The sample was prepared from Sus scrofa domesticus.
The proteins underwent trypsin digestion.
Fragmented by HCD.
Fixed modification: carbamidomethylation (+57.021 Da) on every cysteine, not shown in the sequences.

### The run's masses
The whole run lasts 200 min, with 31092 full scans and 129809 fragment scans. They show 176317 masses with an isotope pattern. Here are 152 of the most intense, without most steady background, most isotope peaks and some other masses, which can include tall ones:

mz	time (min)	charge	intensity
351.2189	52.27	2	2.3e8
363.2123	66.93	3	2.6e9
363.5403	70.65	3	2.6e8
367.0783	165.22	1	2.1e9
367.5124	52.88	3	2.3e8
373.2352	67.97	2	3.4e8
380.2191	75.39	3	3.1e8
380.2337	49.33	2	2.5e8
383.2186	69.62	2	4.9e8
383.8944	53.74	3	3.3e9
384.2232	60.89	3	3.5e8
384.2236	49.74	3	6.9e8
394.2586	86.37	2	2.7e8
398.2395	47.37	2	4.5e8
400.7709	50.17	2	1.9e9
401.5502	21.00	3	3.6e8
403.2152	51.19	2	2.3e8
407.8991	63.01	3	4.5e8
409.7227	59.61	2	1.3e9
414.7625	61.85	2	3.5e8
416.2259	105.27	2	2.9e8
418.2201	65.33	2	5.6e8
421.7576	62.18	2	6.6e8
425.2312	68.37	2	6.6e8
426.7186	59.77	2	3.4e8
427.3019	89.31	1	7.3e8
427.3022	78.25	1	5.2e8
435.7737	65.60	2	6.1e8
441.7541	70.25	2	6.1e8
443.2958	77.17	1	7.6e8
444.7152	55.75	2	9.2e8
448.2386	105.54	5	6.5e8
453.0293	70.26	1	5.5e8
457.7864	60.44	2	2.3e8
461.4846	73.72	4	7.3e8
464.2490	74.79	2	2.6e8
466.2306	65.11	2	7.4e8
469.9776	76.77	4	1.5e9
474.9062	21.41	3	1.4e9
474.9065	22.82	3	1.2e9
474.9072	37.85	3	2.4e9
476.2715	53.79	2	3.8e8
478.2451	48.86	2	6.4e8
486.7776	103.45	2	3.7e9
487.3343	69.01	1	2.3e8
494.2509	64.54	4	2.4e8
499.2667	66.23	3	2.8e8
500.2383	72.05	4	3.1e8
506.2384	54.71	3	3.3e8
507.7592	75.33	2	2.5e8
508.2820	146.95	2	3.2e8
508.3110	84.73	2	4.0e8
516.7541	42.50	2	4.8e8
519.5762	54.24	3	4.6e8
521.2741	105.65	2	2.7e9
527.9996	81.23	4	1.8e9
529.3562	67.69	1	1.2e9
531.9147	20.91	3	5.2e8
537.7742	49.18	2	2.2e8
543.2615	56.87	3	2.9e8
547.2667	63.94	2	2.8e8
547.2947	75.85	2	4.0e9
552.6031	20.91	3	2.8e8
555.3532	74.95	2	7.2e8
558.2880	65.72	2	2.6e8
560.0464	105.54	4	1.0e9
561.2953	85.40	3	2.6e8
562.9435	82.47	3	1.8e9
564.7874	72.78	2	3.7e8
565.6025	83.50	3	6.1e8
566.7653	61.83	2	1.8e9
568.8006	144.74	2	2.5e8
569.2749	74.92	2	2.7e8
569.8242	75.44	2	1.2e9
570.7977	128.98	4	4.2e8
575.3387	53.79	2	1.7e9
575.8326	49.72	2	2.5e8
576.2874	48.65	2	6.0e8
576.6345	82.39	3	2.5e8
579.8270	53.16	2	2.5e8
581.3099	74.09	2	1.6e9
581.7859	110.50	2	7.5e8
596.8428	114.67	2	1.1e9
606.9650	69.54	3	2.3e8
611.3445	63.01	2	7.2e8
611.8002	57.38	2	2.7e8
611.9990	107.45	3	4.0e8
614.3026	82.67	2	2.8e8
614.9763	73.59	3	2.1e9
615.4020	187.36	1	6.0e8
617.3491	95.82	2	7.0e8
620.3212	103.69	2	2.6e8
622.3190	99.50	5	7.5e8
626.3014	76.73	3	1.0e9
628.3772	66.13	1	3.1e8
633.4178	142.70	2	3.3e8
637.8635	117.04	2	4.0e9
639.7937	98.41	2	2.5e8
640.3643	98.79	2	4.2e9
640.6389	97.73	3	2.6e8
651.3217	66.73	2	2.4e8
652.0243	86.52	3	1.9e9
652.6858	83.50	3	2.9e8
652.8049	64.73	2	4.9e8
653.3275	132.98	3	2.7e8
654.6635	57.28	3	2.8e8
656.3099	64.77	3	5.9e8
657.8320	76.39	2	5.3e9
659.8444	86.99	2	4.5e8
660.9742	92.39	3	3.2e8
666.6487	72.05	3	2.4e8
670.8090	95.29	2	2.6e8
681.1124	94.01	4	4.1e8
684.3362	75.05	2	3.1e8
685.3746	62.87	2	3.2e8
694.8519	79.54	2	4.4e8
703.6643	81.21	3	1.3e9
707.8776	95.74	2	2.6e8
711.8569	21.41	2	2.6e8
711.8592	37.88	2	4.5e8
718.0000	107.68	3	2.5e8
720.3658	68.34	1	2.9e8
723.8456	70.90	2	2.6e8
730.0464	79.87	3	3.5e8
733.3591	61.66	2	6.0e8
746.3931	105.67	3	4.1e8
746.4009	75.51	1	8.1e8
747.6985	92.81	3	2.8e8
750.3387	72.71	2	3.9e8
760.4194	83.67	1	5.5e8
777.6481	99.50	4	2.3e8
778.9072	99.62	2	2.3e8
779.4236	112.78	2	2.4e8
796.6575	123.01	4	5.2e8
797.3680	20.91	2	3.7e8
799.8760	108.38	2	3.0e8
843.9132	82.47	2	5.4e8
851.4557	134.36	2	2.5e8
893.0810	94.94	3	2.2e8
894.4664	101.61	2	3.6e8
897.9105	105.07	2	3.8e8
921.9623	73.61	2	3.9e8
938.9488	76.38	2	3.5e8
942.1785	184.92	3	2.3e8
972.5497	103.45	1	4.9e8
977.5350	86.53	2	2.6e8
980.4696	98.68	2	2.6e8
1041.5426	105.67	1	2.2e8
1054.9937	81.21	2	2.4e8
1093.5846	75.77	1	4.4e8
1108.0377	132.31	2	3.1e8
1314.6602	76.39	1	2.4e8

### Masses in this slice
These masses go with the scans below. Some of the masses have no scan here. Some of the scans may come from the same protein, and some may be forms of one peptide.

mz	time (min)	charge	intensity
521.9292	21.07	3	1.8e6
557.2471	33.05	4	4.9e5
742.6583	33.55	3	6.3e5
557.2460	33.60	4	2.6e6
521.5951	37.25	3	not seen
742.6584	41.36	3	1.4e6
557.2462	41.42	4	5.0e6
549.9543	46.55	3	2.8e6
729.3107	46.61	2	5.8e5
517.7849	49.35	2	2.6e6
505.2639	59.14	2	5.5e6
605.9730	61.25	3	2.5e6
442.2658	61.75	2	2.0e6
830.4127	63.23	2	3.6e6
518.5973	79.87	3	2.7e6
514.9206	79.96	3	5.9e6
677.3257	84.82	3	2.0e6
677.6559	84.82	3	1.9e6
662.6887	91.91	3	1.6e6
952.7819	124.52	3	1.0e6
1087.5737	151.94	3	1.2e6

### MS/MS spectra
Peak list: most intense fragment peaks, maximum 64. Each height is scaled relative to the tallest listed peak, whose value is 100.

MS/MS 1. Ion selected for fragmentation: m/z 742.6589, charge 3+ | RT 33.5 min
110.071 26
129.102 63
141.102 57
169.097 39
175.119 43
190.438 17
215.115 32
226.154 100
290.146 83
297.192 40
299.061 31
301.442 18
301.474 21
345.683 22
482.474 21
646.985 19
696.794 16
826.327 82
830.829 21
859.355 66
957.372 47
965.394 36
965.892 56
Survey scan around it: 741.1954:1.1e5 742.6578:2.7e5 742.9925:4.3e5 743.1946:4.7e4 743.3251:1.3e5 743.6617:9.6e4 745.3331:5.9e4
Fragment annotation:
* 175.119 = y(1) +R
* 290.146 = y(2) +D
* 826.327 = y(8)
* 957.372 = y(9) +M
* 859.355 = y(19)²⁺
* 965.394 = y(21)²⁺ +PD
* 169.097 = b(2) +AP
* 297.192 = b(3) +K
* 141.102 = a(2)
* 226.154 = internal PK
* 110.071 = immonium H
* 965.892 = y(21)²⁺ iso1
Proposed sequence: APKPDGPGGGPGGSHMGGSYGDDR 0.90
Protein: RNA-binding protein FUS (A0A8D1BFN1)

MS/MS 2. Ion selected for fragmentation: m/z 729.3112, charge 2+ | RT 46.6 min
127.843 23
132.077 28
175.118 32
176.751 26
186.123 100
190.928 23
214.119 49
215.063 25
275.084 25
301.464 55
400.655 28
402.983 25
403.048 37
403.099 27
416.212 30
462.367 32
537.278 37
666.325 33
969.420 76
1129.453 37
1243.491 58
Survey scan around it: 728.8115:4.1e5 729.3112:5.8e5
Fragment annotation:
* 175.118 = y(1) +R
* 537.278 = y(4) +SFQ
* 666.325 = y(5) +E
* 969.420 = y(8) +STD
* 1129.453 = y(9) +C
* 1243.491 = y(10) +N
* 214.119 = b(2) +NV
* 186.123 = a(2)
Proposed sequence: NVNCSTDESFQR at M+1 0.99
Protein: hydroxymethylglutaryl-CoA lyase (HMGCL, I3LIL5)

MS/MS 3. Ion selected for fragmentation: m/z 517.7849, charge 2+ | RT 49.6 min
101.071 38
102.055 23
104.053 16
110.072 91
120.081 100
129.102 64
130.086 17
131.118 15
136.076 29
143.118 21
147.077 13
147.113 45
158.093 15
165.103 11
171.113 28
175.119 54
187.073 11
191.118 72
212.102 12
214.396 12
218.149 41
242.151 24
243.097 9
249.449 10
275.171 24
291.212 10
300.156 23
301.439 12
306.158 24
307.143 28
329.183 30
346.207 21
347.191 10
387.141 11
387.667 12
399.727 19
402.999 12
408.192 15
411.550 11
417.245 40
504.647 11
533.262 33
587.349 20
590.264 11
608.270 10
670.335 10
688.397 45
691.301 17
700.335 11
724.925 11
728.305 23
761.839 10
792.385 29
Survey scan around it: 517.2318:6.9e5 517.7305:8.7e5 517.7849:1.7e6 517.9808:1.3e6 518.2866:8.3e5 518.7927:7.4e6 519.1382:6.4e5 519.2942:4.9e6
Fragment annotation:
* 147.113 = y(1) +K
* 218.149 = y(2) +A
* 275.171 = y(3) +G
* 346.207 = y(4) +A
* 417.245 = y(5) +A
* 587.349 = y(7) +AV
* 688.397 = y(8) +T
* 129.102 = y(1)-H2O
* 130.086 = y(1)-NH3
* 329.183 = y(4)-NH3
* 399.727 = y(9)-H2O²⁺
* 191.118 = a(2)
* 242.151 = internal AVA
* 101.071 = immonium Q
* 120.081 = immonium F
Proposed sequence: AFQTAVAAGAK 0.99
Protein: hydroxymethylglutaryl-CoA lyase (HMGCL, I3LIL5)

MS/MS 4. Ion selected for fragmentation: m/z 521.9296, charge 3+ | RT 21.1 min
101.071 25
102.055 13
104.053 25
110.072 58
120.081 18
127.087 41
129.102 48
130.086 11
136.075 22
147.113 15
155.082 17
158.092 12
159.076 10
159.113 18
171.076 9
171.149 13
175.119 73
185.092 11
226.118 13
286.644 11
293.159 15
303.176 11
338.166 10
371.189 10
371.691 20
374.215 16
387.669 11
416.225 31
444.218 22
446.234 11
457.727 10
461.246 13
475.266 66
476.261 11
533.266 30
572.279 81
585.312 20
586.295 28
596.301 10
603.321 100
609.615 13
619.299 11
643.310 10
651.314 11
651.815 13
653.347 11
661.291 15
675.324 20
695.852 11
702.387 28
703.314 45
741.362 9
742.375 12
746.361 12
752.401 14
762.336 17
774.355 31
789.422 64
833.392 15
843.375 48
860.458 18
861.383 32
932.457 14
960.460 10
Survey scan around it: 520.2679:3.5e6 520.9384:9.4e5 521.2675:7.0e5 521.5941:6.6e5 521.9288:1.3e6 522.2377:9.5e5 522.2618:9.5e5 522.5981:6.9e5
Fragment annotation:
* 175.119 = y(1) +R
* 303.176 = y(2) +Q
* 374.215 = y(3) +A
* 475.266 = y(4) +T
* 603.321 = y(5) +Q
* 702.387 = y(6) +V
* 789.422 = y(7) +S
* 860.458 = y(8) +A
* 158.092 = b(3)²⁺ +SRA
* 444.218 = b(4) +E
* 572.279 = b(5) +Q
* 286.644 = b(5)²⁺
* 703.314 = b(6) +M
* 774.355 = b(7) +A
* 861.383 = b(8) +S
* 960.460 = b(9) +V
* 585.312 = y(5)-H2O
* 586.295 = y(5)-NH3
* 293.159 = y(5)-H2O²⁺
* 651.314 = y(12)-H2O²⁺
* 651.815 = y(12)-NH3²⁺
* 843.375 = b(8)-H2O
* 416.225 = a(4)
* 675.324 = a(6)
* 746.361 = a(7)
* 833.392 = a(8)
* 932.457 = a(9)
* 159.076 = internal AS
* 101.071 = immonium Q
* 102.055 = immonium E
* 104.053 = immonium M
Proposed sequence: SRAEQMASVQTAQR at M+1 0.99
Protein: Tight junction protein 2 (TJP2, A0A8D1VM81)

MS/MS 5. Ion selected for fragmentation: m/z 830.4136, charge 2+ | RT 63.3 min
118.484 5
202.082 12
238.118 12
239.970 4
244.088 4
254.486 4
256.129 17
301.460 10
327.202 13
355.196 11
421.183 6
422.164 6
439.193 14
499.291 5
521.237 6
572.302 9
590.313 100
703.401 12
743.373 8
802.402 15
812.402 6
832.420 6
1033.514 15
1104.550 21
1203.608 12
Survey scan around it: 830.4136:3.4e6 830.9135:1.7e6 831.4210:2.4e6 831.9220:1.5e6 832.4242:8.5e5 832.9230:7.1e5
Fragment annotation:
* 590.313 = y(6)
* 703.401 = y(7) +I
* 1033.514 = y(10) +SNE
* 1104.550 = y(11) +A
* 1203.608 = y(12) +V
* 202.082 = b(2) +SN
* 572.302 = y(6)-H2O
* 439.193 = b(5)-H2O
* 238.118 = internal PSA-H2O
* 256.129 = internal PSA
* 355.196 = internal PSAV
Proposed sequence: SNPSAVASNEIPGTSTK 0.90
Protein: Tight junction protein 2 (TJP2, A0A8D1VM81)

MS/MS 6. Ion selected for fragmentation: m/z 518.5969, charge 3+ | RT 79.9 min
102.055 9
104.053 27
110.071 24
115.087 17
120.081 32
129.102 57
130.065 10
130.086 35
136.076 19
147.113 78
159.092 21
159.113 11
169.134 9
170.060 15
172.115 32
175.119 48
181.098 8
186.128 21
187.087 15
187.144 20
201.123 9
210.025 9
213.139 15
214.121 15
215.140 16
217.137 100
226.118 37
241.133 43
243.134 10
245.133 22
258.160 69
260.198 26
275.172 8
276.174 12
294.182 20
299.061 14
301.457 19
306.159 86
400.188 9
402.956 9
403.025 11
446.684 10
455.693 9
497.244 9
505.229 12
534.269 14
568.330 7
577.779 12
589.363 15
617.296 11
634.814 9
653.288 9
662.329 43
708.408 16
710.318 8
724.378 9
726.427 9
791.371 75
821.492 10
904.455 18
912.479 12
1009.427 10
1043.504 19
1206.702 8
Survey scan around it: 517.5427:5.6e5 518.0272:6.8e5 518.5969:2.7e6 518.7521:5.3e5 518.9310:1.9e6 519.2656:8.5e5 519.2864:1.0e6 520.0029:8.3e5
Fragment annotation:
* 147.113 = y(1) +K
* 260.198 = y(2) +L
* 589.363 = y(5) +TEV
* 726.427 = y(6) +H
* 912.479 = y(8) +AD
* 1043.504 = y(9) +M
* 634.814 = y(11)²⁺ +PQ
* 129.102 = y(1)-H2O
* 130.086 = y(1)-NH3
* 708.408 = y(6)-H2O
* 577.779 = y(10)-NH3²⁺
* 258.160 = a(2)
* 102.055 = immonium E
* 104.053 = immonium M
* 110.071 = immonium H
* 159.092 = immonium W
Proposed sequence: WVPQMADHTEVLK 0.99
Protein: hydroxymethylglutaryl-CoA lyase (HMGCL, I3LIL5)
Probably mixed in: MLEQLDMR, charge 2, m/z 518.25; its peaks: y(1) 175.119, b(2) 245.133, y(2) 306.159, y(4) 534.269, y(5) 662.329, y(6) 791.371, y(7) 904.455

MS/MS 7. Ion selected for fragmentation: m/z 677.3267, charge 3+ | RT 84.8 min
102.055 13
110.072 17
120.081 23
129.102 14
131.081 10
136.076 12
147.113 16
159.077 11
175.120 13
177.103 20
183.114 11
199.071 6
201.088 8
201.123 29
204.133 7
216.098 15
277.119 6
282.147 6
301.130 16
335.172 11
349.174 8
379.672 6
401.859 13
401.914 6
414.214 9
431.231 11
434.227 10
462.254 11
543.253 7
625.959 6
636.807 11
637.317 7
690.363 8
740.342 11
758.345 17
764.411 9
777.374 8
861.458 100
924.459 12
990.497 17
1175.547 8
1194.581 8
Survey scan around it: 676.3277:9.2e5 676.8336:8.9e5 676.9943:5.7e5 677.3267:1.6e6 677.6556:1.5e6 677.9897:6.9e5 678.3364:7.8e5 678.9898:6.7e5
Fragment annotation:
* 147.113 = y(1) +K
* 204.133 = y(2) +G
* 434.227 = y(4) +TE
* 777.374 = y(7) +EVD
* 1175.547 = y(11)
* 636.807 = y(12)²⁺ +P
* 301.130 = b(2) +YH
* 414.214 = b(3) +L
* 543.253 = b(4) +E
* 758.345 = b(6) +SQ
* 379.672 = b(6)²⁺
* 129.102 = y(1)-H2O
* 740.342 = b(6)-H2O
* 102.055 = immonium E
* 110.072 = immonium H
* 120.081 = immonium F
* 136.076 = immonium Y
Proposed sequence: YHLESQPPGPFEVDTEGK 0.90
Protein: Cadherin-16 (CDH16, A0A060AF33)

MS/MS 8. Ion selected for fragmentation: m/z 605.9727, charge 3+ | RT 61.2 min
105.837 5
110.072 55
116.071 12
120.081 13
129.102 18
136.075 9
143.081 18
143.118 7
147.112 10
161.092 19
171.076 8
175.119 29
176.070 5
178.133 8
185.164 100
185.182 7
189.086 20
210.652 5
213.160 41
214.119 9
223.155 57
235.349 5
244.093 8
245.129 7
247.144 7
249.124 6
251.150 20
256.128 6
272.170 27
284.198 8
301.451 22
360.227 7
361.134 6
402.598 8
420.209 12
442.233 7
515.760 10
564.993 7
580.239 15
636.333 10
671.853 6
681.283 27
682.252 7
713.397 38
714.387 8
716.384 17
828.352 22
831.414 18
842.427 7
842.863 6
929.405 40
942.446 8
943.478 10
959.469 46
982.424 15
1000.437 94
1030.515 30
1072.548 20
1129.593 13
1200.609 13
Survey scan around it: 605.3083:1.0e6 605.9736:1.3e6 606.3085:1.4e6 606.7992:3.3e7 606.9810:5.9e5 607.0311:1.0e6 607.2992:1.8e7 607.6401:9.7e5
Fragment annotation:
* 175.119 = y(1) +R
* 272.170 = y(2) +P
* 713.397 = y(6)
* 842.427 = y(7) +E
* 943.478 = y(8) +T
* 1030.515 = y(9) +S
* 515.760 = y(9)²⁺
* 1129.593 = y(10) +V
* 1200.609 = y(11) +A
* 636.333 = y(12)²⁺ +A
* 671.853 = y(13)²⁺ +A
* 189.086 = b(2) +ST
* 361.134 = b(4) +GD
* 171.076 = b(2)-H2O
* 161.092 = a(2)
* 214.119 = internal AAA
Proposed sequence: STGDIAAAVSTEPSKEPR 0.99
Protein: Tight junction protein 2 (TJP2, A0A8D1VM81)

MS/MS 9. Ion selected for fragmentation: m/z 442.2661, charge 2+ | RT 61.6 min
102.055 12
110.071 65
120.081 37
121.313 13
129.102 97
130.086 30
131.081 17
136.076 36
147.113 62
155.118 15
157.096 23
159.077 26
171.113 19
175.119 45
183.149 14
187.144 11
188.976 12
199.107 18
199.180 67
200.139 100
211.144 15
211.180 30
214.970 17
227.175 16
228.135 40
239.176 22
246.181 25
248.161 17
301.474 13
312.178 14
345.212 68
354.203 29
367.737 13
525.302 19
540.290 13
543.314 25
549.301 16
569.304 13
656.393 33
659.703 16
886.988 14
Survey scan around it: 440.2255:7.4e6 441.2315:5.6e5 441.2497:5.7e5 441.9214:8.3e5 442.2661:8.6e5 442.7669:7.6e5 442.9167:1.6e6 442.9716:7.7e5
Fragment annotation:
* 147.113 = y(1) +K
* 248.161 = y(2) +T
* 345.212 = y(3) +P
* 543.314 = y(5) +PT
* 656.393 = y(6) +I
* 228.135 = b(2) +NI
* 129.102 = y(1)-H2O
* 130.086 = y(1)-NH3
* 525.302 = y(5)-H2O
* 200.139 = a(2)
Proposed sequence: NIIPTPTK 0.90
Protein: hydroxymethylglutaryl-CoA lyase (HMGCL, I3LIL5)

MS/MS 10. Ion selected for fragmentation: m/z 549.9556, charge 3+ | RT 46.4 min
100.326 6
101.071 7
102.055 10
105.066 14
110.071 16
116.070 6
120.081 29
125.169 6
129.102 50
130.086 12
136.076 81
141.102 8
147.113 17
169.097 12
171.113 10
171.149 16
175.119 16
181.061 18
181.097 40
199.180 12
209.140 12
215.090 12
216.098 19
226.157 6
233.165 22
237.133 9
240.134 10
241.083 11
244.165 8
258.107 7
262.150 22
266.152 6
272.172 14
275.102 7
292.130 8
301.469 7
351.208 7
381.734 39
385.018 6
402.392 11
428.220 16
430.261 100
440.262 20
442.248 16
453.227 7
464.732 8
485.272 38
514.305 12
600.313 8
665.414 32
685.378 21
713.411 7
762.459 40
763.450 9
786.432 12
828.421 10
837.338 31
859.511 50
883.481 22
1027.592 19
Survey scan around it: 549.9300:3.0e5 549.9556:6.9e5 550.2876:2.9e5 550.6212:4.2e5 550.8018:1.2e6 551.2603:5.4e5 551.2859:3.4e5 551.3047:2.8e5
Fragment annotation:
* 175.119 = y(1) +R
* 272.172 = y(2) +P
* 440.262 = y(4) +PA
* 665.414 = y(6) +PK
* 762.459 = y(7) +P
* 381.734 = y(7)²⁺
* 859.511 = y(8) +P
* 430.261 = y(8)²⁺
* 1027.592 = y(10) +PA
* 514.305 = y(10)²⁺
* 292.130 = b(2) +YQ
* 275.102 = b(2)-NH3
* 240.134 = internal APA
* 266.152 = internal PAP
* 101.071 = immonium Q
* 102.055 = immonium E
* 136.076 = immonium Y
Proposed sequence: YQEEAPAPPPKPAPR 0.99
Protein: Tight junction protein 2 (TJP2, A0A8D1VM81)

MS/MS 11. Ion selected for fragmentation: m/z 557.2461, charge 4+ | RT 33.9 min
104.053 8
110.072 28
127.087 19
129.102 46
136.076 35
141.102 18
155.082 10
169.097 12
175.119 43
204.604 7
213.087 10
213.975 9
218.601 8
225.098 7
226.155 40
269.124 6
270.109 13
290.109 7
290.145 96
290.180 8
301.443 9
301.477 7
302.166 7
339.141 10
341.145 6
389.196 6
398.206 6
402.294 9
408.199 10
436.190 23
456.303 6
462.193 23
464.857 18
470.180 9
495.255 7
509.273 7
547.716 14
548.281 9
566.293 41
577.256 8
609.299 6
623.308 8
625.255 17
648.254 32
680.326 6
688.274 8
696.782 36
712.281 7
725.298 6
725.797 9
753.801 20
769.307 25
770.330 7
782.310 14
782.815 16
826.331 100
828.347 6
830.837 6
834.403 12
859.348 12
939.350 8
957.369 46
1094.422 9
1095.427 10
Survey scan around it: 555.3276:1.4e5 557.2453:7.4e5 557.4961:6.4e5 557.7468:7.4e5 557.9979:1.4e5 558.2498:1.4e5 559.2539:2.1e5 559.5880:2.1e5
Same neutral mass as scan 1, in a different charge state and at about the same time. The peaks in common include scan 1's b(2), y(1), y(2), y(8), y(9) and y(19)²⁺.
Fragment annotation:
* 175.119 = y(1) +R
* 290.145 = y(2) +D
* 462.193 = y(4) +GD
* 625.255 = y(5) +Y
* 712.281 = y(6) +S
* 769.307 = y(7) +G
* 826.331 = y(8) +G
* 957.369 = y(9) +M
* 1094.422 = y(10) +H
* 547.716 = y(10)²⁺
* 648.254 = y(13)²⁺ +GGS
* 696.782 = y(14)²⁺ +P
* 464.857 = y(14)³⁺
* 725.298 = y(15)²⁺ +G
* 753.801 = y(16)²⁺ +G
* 782.310 = y(17)²⁺ +G
* 830.837 = y(18)²⁺ +P
* 859.348 = y(19)²⁺ +G
* 169.097 = b(2) +AP
* 509.273 = b(5) +KPD
* 566.293 = b(6) +G
* 389.196 = b(9)²⁺ +PGG
* 834.403 = b(10) +G
* 939.350 = y(9)-H2O
* 470.180 = y(9)-H2O²⁺
* 688.274 = y(14)-NH3²⁺
* 548.281 = b(6)-H2O
* 141.102 = a(2)
* 127.087 = internal GP-CO
* 155.082 = internal GP
* 213.087 = internal PD
* 225.098 = internal SH
* 226.155 = internal PK
* 269.124 = internal GPGG
* 270.109 = internal PDG
* 339.141 = internal GGSH
* 436.190 = internal PGGSH
* 495.255 = internal PKPDG
* 104.053 = immonium M
* 110.072 = immonium H
* 136.076 = immonium Y
* 725.797 = y(15)²⁺ iso1
* 782.815 = y(17)²⁺ iso1
* 1095.427 = y(10) iso1
Proposed sequence: APKPDGPGGGPGGSHMGGSYGDDR 0.99
Protein: RNA-binding protein FUS (A0A8D1BFN1)

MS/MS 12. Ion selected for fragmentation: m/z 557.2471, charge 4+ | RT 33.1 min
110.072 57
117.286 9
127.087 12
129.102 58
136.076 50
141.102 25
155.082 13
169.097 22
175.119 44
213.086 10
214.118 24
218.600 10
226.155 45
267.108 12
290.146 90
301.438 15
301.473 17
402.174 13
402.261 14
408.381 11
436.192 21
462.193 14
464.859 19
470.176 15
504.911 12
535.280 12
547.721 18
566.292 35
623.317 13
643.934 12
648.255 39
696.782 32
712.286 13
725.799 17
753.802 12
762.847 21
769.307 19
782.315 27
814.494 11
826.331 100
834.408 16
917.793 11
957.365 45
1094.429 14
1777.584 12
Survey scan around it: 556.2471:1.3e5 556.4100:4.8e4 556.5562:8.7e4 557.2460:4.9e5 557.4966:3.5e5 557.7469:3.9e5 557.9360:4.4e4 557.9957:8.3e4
Same precursor as scan 11. Shared peaks include scan 11's y(9), y(10), y(10)²⁺, y(13)²⁺, y(14)²⁺, y(14)³⁺, y(16)²⁺ and y(17)²⁺.
Fragment annotation:
* 175.119 = y(1) +R
* 290.146 = y(2) +D
* 462.193 = y(4) +GD
* 712.286 = y(6) +SY
* 769.307 = y(7) +G
* 826.331 = y(8) +G
* 957.365 = y(9) +M
* 1094.429 = y(10) +H
* 547.721 = y(10)²⁺
* 648.255 = y(13)²⁺ +GGS
* 696.782 = y(14)²⁺ +P
* 464.859 = y(14)³⁺
* 753.802 = y(16)²⁺ +GG
* 782.315 = y(17)²⁺ +G
* 643.934 = y(21)³⁺
* 169.097 = b(2) +AP
* 566.292 = b(6)
* 834.408 = b(10)
* 141.102 = a(2)
* 127.087 = internal GP-CO
* 155.082 = internal GP
* 213.086 = internal PD
* 226.155 = internal PK
* 436.192 = internal PGGSH
* 110.072 = immonium H
* 136.076 = immonium Y
Proposed sequence: APKPDGPGGGPGGSHMGGSYGDDR 0.99
Protein: RNA-binding protein FUS (A0A8D1BFN1)

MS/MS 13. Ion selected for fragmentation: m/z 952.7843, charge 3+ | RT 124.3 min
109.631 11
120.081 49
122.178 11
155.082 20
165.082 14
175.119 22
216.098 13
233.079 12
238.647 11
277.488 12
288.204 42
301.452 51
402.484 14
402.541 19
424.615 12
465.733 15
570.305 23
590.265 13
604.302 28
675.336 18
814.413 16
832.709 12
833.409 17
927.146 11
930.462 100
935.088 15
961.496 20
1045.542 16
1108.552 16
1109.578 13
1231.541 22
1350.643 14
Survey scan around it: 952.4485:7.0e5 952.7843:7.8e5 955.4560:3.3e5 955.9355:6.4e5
Fragment annotation:
* 175.119 = y(1) +R
* 288.204 = y(2) +L
* 604.302 = y(5) +NSD
* 675.336 = y(6) +A
* 833.409 = y(8) +GT
* 930.462 = y(9) +P
* 465.733 = y(9)²⁺
* 1231.541 = y(12) +GDE
* 570.305 = b(6)
* 814.413 = b(8) +PF
* 961.496 = b(9) +F
* 1108.552 = b(10) +F
* 155.082 = internal PG
* 120.081 = immonium F
Proposed sequence: GTRPGTPFFFLEASDGDEPGTANSDLR at M+2 0.90
Protein: Cadherin-16 (CDH16, A0A060AF33)

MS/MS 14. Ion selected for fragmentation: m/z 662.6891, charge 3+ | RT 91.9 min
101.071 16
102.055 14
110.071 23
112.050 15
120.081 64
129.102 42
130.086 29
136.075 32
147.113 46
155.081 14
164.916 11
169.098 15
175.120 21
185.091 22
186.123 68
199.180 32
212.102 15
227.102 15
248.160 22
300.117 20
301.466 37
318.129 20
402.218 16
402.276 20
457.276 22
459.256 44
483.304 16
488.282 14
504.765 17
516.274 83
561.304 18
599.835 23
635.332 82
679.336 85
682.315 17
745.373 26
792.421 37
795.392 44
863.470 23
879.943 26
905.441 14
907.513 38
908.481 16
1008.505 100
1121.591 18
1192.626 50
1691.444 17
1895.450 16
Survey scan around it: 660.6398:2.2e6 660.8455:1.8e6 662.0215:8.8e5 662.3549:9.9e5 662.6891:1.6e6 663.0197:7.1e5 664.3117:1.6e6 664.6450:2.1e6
Fragment annotation:
* 147.113 = y(1) +K
* 248.160 = y(2) +T
* 459.256 = y(4) +PN
* 516.274 = y(5) +G
* 679.336 = y(6) +Y
* 792.421 = y(7) +I
* 863.470 = y(8) +A
* 483.304 = b(4)
* 1008.505 = b(9)
* 504.765 = b(9)²⁺
* 1121.591 = b(10) +L
* 561.304 = b(10)²⁺
* 1192.626 = b(11) +A
* 129.102 = y(1)-H2O
* 130.086 = y(1)-NH3
* 186.123 = a(2)
* 155.081 = internal GP
* 185.091 = internal PS
* 212.102 = internal PN
* 227.102 = internal PE
* 102.055 = immonium E
* 136.075 = immonium Y
Proposed sequence: NVLRPSPEDLAIYGPNTK at M+2 0.99
Protein: Tight junction protein 2 (TJP2, A0A8D1VM81)

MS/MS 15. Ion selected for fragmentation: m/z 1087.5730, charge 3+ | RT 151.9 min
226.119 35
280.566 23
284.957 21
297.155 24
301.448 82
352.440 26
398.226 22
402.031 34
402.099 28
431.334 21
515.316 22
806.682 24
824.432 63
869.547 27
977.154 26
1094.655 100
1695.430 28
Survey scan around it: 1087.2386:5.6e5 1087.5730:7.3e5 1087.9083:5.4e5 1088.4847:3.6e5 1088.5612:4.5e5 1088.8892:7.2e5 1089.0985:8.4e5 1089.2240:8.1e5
Fragment annotation:
* 515.316 = y(5)
* 869.547 = y(9)
* 1094.655 = y(11) +PQ
* 398.226 = b(3) +FHI
* 824.432 = b(7)
* 297.155 = internal QAP
Proposed sequence: FHILNQAPAQPSPDMFQLEPQLGALALSPK at M+2 0.60; alternatively other 0.40
Protein: Cadherin-16 (CDH16, A0A060AF33), if the peptide is right

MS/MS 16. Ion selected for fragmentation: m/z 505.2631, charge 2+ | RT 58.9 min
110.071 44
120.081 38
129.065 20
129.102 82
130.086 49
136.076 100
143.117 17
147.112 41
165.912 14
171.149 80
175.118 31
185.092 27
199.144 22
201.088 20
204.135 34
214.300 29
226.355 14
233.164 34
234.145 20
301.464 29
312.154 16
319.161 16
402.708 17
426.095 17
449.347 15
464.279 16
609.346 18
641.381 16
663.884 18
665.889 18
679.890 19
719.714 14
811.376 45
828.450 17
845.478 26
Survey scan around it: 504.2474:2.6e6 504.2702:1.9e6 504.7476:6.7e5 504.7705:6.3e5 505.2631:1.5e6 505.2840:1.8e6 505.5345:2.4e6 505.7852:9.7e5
Fragment annotation:
* 147.112 = y(1) +K
* 204.135 = y(2) +G
* 319.161 = y(3) +D
* 811.376 = y(7)
* 199.144 = b(2) +VV
* 129.102 = y(1)-H2O
* 130.086 = y(1)-NH3
* 171.149 = a(2)
* 136.076 = immonium Y
Proposed sequence: VVDTLYDGK 0.65; alternatively other 0.35
Protein: Tight junction protein 2 (TJP2, A0A8D1VM81), if the peptide is right

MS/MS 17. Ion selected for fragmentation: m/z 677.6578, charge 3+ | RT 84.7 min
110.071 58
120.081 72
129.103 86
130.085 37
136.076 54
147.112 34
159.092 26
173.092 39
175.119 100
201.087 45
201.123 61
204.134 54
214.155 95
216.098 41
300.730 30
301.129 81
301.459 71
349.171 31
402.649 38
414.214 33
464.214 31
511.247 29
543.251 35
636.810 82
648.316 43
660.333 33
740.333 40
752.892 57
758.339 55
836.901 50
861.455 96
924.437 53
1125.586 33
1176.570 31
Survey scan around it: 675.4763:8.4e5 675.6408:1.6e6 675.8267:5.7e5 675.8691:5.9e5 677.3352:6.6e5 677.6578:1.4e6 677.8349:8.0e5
Fragment annotation:
* 147.112 = y(1) +K
* 204.134 = y(2) +G
* 648.316 = y(6)
* 924.437 = y(8) +FE
* 511.247 = y(9)²⁺ +P
* 636.810 = y(12)²⁺ +PPG
* 301.129 = b(2) +YH
* 414.214 = b(3) +L
* 543.251 = b(4) +E
* 758.339 = b(6) +SQ
* 129.103 = y(1)-H2O
* 130.085 = y(1)-NH3
* 740.333 = b(6)-H2O
* 216.098 = internal SQ
* 110.071 = immonium H
* 120.081 = immonium F
* 136.076 = immonium Y
Proposed sequence: YHLESQPPGPFEVDTEGK at M+1 0.99
Protein: Cadherin-16 (CDH16, A0A060AF33)

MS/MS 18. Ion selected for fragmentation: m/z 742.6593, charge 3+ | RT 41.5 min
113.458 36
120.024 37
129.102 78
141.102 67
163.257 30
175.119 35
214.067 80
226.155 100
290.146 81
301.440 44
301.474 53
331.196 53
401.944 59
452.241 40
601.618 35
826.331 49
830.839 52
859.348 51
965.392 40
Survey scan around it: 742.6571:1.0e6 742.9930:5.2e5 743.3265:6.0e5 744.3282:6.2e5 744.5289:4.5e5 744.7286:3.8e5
Same neutral mass as scan 11, in a different charge state, but 8 min later. Recurring here: that scan's y(1), y(2), y(8), y(18)²⁺ and y(19)²⁺.
Fragment annotation:
* 175.119 = y(1) +R
* 290.146 = y(2) +D
* 826.331 = y(8)
* 830.839 = y(18)²⁺
* 859.348 = y(19)²⁺ +G
* 965.392 = y(21)²⁺ +PD
* 141.102 = a(2)
Proposed sequence: APKPDGPGGGPGGSHMGGSYGDDR 0.90
Protein: RNA-binding protein FUS (A0A8D1BFN1)

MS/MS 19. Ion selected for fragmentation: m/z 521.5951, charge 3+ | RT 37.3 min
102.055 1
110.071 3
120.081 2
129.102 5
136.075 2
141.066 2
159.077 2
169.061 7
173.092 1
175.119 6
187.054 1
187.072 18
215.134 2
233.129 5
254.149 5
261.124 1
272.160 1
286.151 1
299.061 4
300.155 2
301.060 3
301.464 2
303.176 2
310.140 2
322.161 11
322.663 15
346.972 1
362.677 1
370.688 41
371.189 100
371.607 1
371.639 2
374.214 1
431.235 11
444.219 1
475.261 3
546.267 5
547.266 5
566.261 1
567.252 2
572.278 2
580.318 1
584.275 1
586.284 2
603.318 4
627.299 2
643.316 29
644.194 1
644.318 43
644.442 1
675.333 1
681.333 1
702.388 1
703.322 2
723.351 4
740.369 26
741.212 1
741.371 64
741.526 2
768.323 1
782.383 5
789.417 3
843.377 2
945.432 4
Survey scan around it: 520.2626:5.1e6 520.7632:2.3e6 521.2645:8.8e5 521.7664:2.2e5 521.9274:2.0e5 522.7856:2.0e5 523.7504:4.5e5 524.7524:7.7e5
Fragment annotation:
* 175.119 = y(1) +R
* 303.176 = y(2) +Q
* 374.214 = y(3) +A
* 475.261 = y(4) +T
* 603.318 = y(5) +Q
* 702.388 = y(6) +V
* 789.417 = y(7) +S
* 444.219 = b(4)
* 572.278 = b(5) +Q
* 703.322 = b(6) +M
* 286.151 = y(2)-NH3
* 843.377 = b(8)-H2O
* 102.055 = immonium E
Proposed sequence: SRAEQMASVQTAQR 0.90
Protein: Tight junction protein 2 (TJP2, A0A8D1VM81)
Probably mixed in: EGIPPDQQR, charge 2, m/z 520.26; its peaks: b(2) 187.072, b(3) 300.155, y(3) 431.235, y(5) 643.316, y(6) 740.369

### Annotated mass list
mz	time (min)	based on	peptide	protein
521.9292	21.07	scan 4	SRAEQMASVQTAQR at M+1	TJP2
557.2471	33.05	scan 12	APKPDGPGGGPGGSHMGGSYGDDR	RNA-binding protein FUS (A0A8D1BFN1)
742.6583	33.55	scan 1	APKPDGPGGGPGGSHMGGSYGDDR	RNA-binding protein FUS (A0A8D1BFN1)
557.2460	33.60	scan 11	APKPDGPGGGPGGSHMGGSYGDDR	RNA-binding protein FUS (A0A8D1BFN1)
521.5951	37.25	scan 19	SRAEQMASVQTAQR	TJP2
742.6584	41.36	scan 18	APKPDGPGGGPGGSHMGGSYGDDR	RNA-binding protein FUS (A0A8D1BFN1)
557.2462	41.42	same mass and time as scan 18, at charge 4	APKPDGPGGGPGGSHMGGSYGDDR	RNA-binding protein FUS (A0A8D1BFN1)
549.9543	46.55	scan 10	YQEEAPAPPPKPAPR	TJP2
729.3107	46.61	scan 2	NVNCSTDESFQR at M+1	HMGCL
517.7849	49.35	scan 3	AFQTAVAAGAK	HMGCL
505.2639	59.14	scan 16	VVDTLYDGK (uncertain)	TJP2, if the peptide is right
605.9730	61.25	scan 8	STGDIAAAVSTEPSKEPR	TJP2
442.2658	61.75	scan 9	NIIPTPTK	HMGCL
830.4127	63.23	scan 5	SNPSAVASNEIPGTSTK	TJP2
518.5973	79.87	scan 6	WVPQMADHTEVLK	HMGCL
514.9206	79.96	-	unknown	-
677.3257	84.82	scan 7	YHLESQPPGPFEVDTEGK	CDH16
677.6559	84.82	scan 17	YHLESQPPGPFEVDTEGK at M+1	CDH16
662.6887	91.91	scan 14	NVLRPSPEDLAIYGPNTK at M+2	TJP2
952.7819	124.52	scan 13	GTRPGTPFFFLEASDGDEPGTANSDLR at M+2	CDH16
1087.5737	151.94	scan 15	FHILNQAPAQPSPDMFQLEPQLGALALSPK at M+2 (uncertain)	CDH16, if the peptide is right

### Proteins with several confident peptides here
- Scans 2, 3, 6 and 9: 4 peptides of hydroxymethylglutaryl-CoA lyase (HMGCL, I3LIL5). These scans cover residues 97-104, 129-141, 160-170 and 186-197 of its 373 residues.
- Scans 4, 5, 8, 10, 14 and 19: 5 peptides of Tight junction protein 2 (TJP2, A0A8D1VM81). These scans cover residues 475-525, 677-690 and 1031-1047 of its 1204 residues. Scan 16 may belong here too.
- Scans 7, 13 and 17: 2 peptides of Cadherin-16 (CDH16, A0A060AF33). These scans cover residues 138-164 and 270-287 of its 833 residues. Scan 15 may belong here too.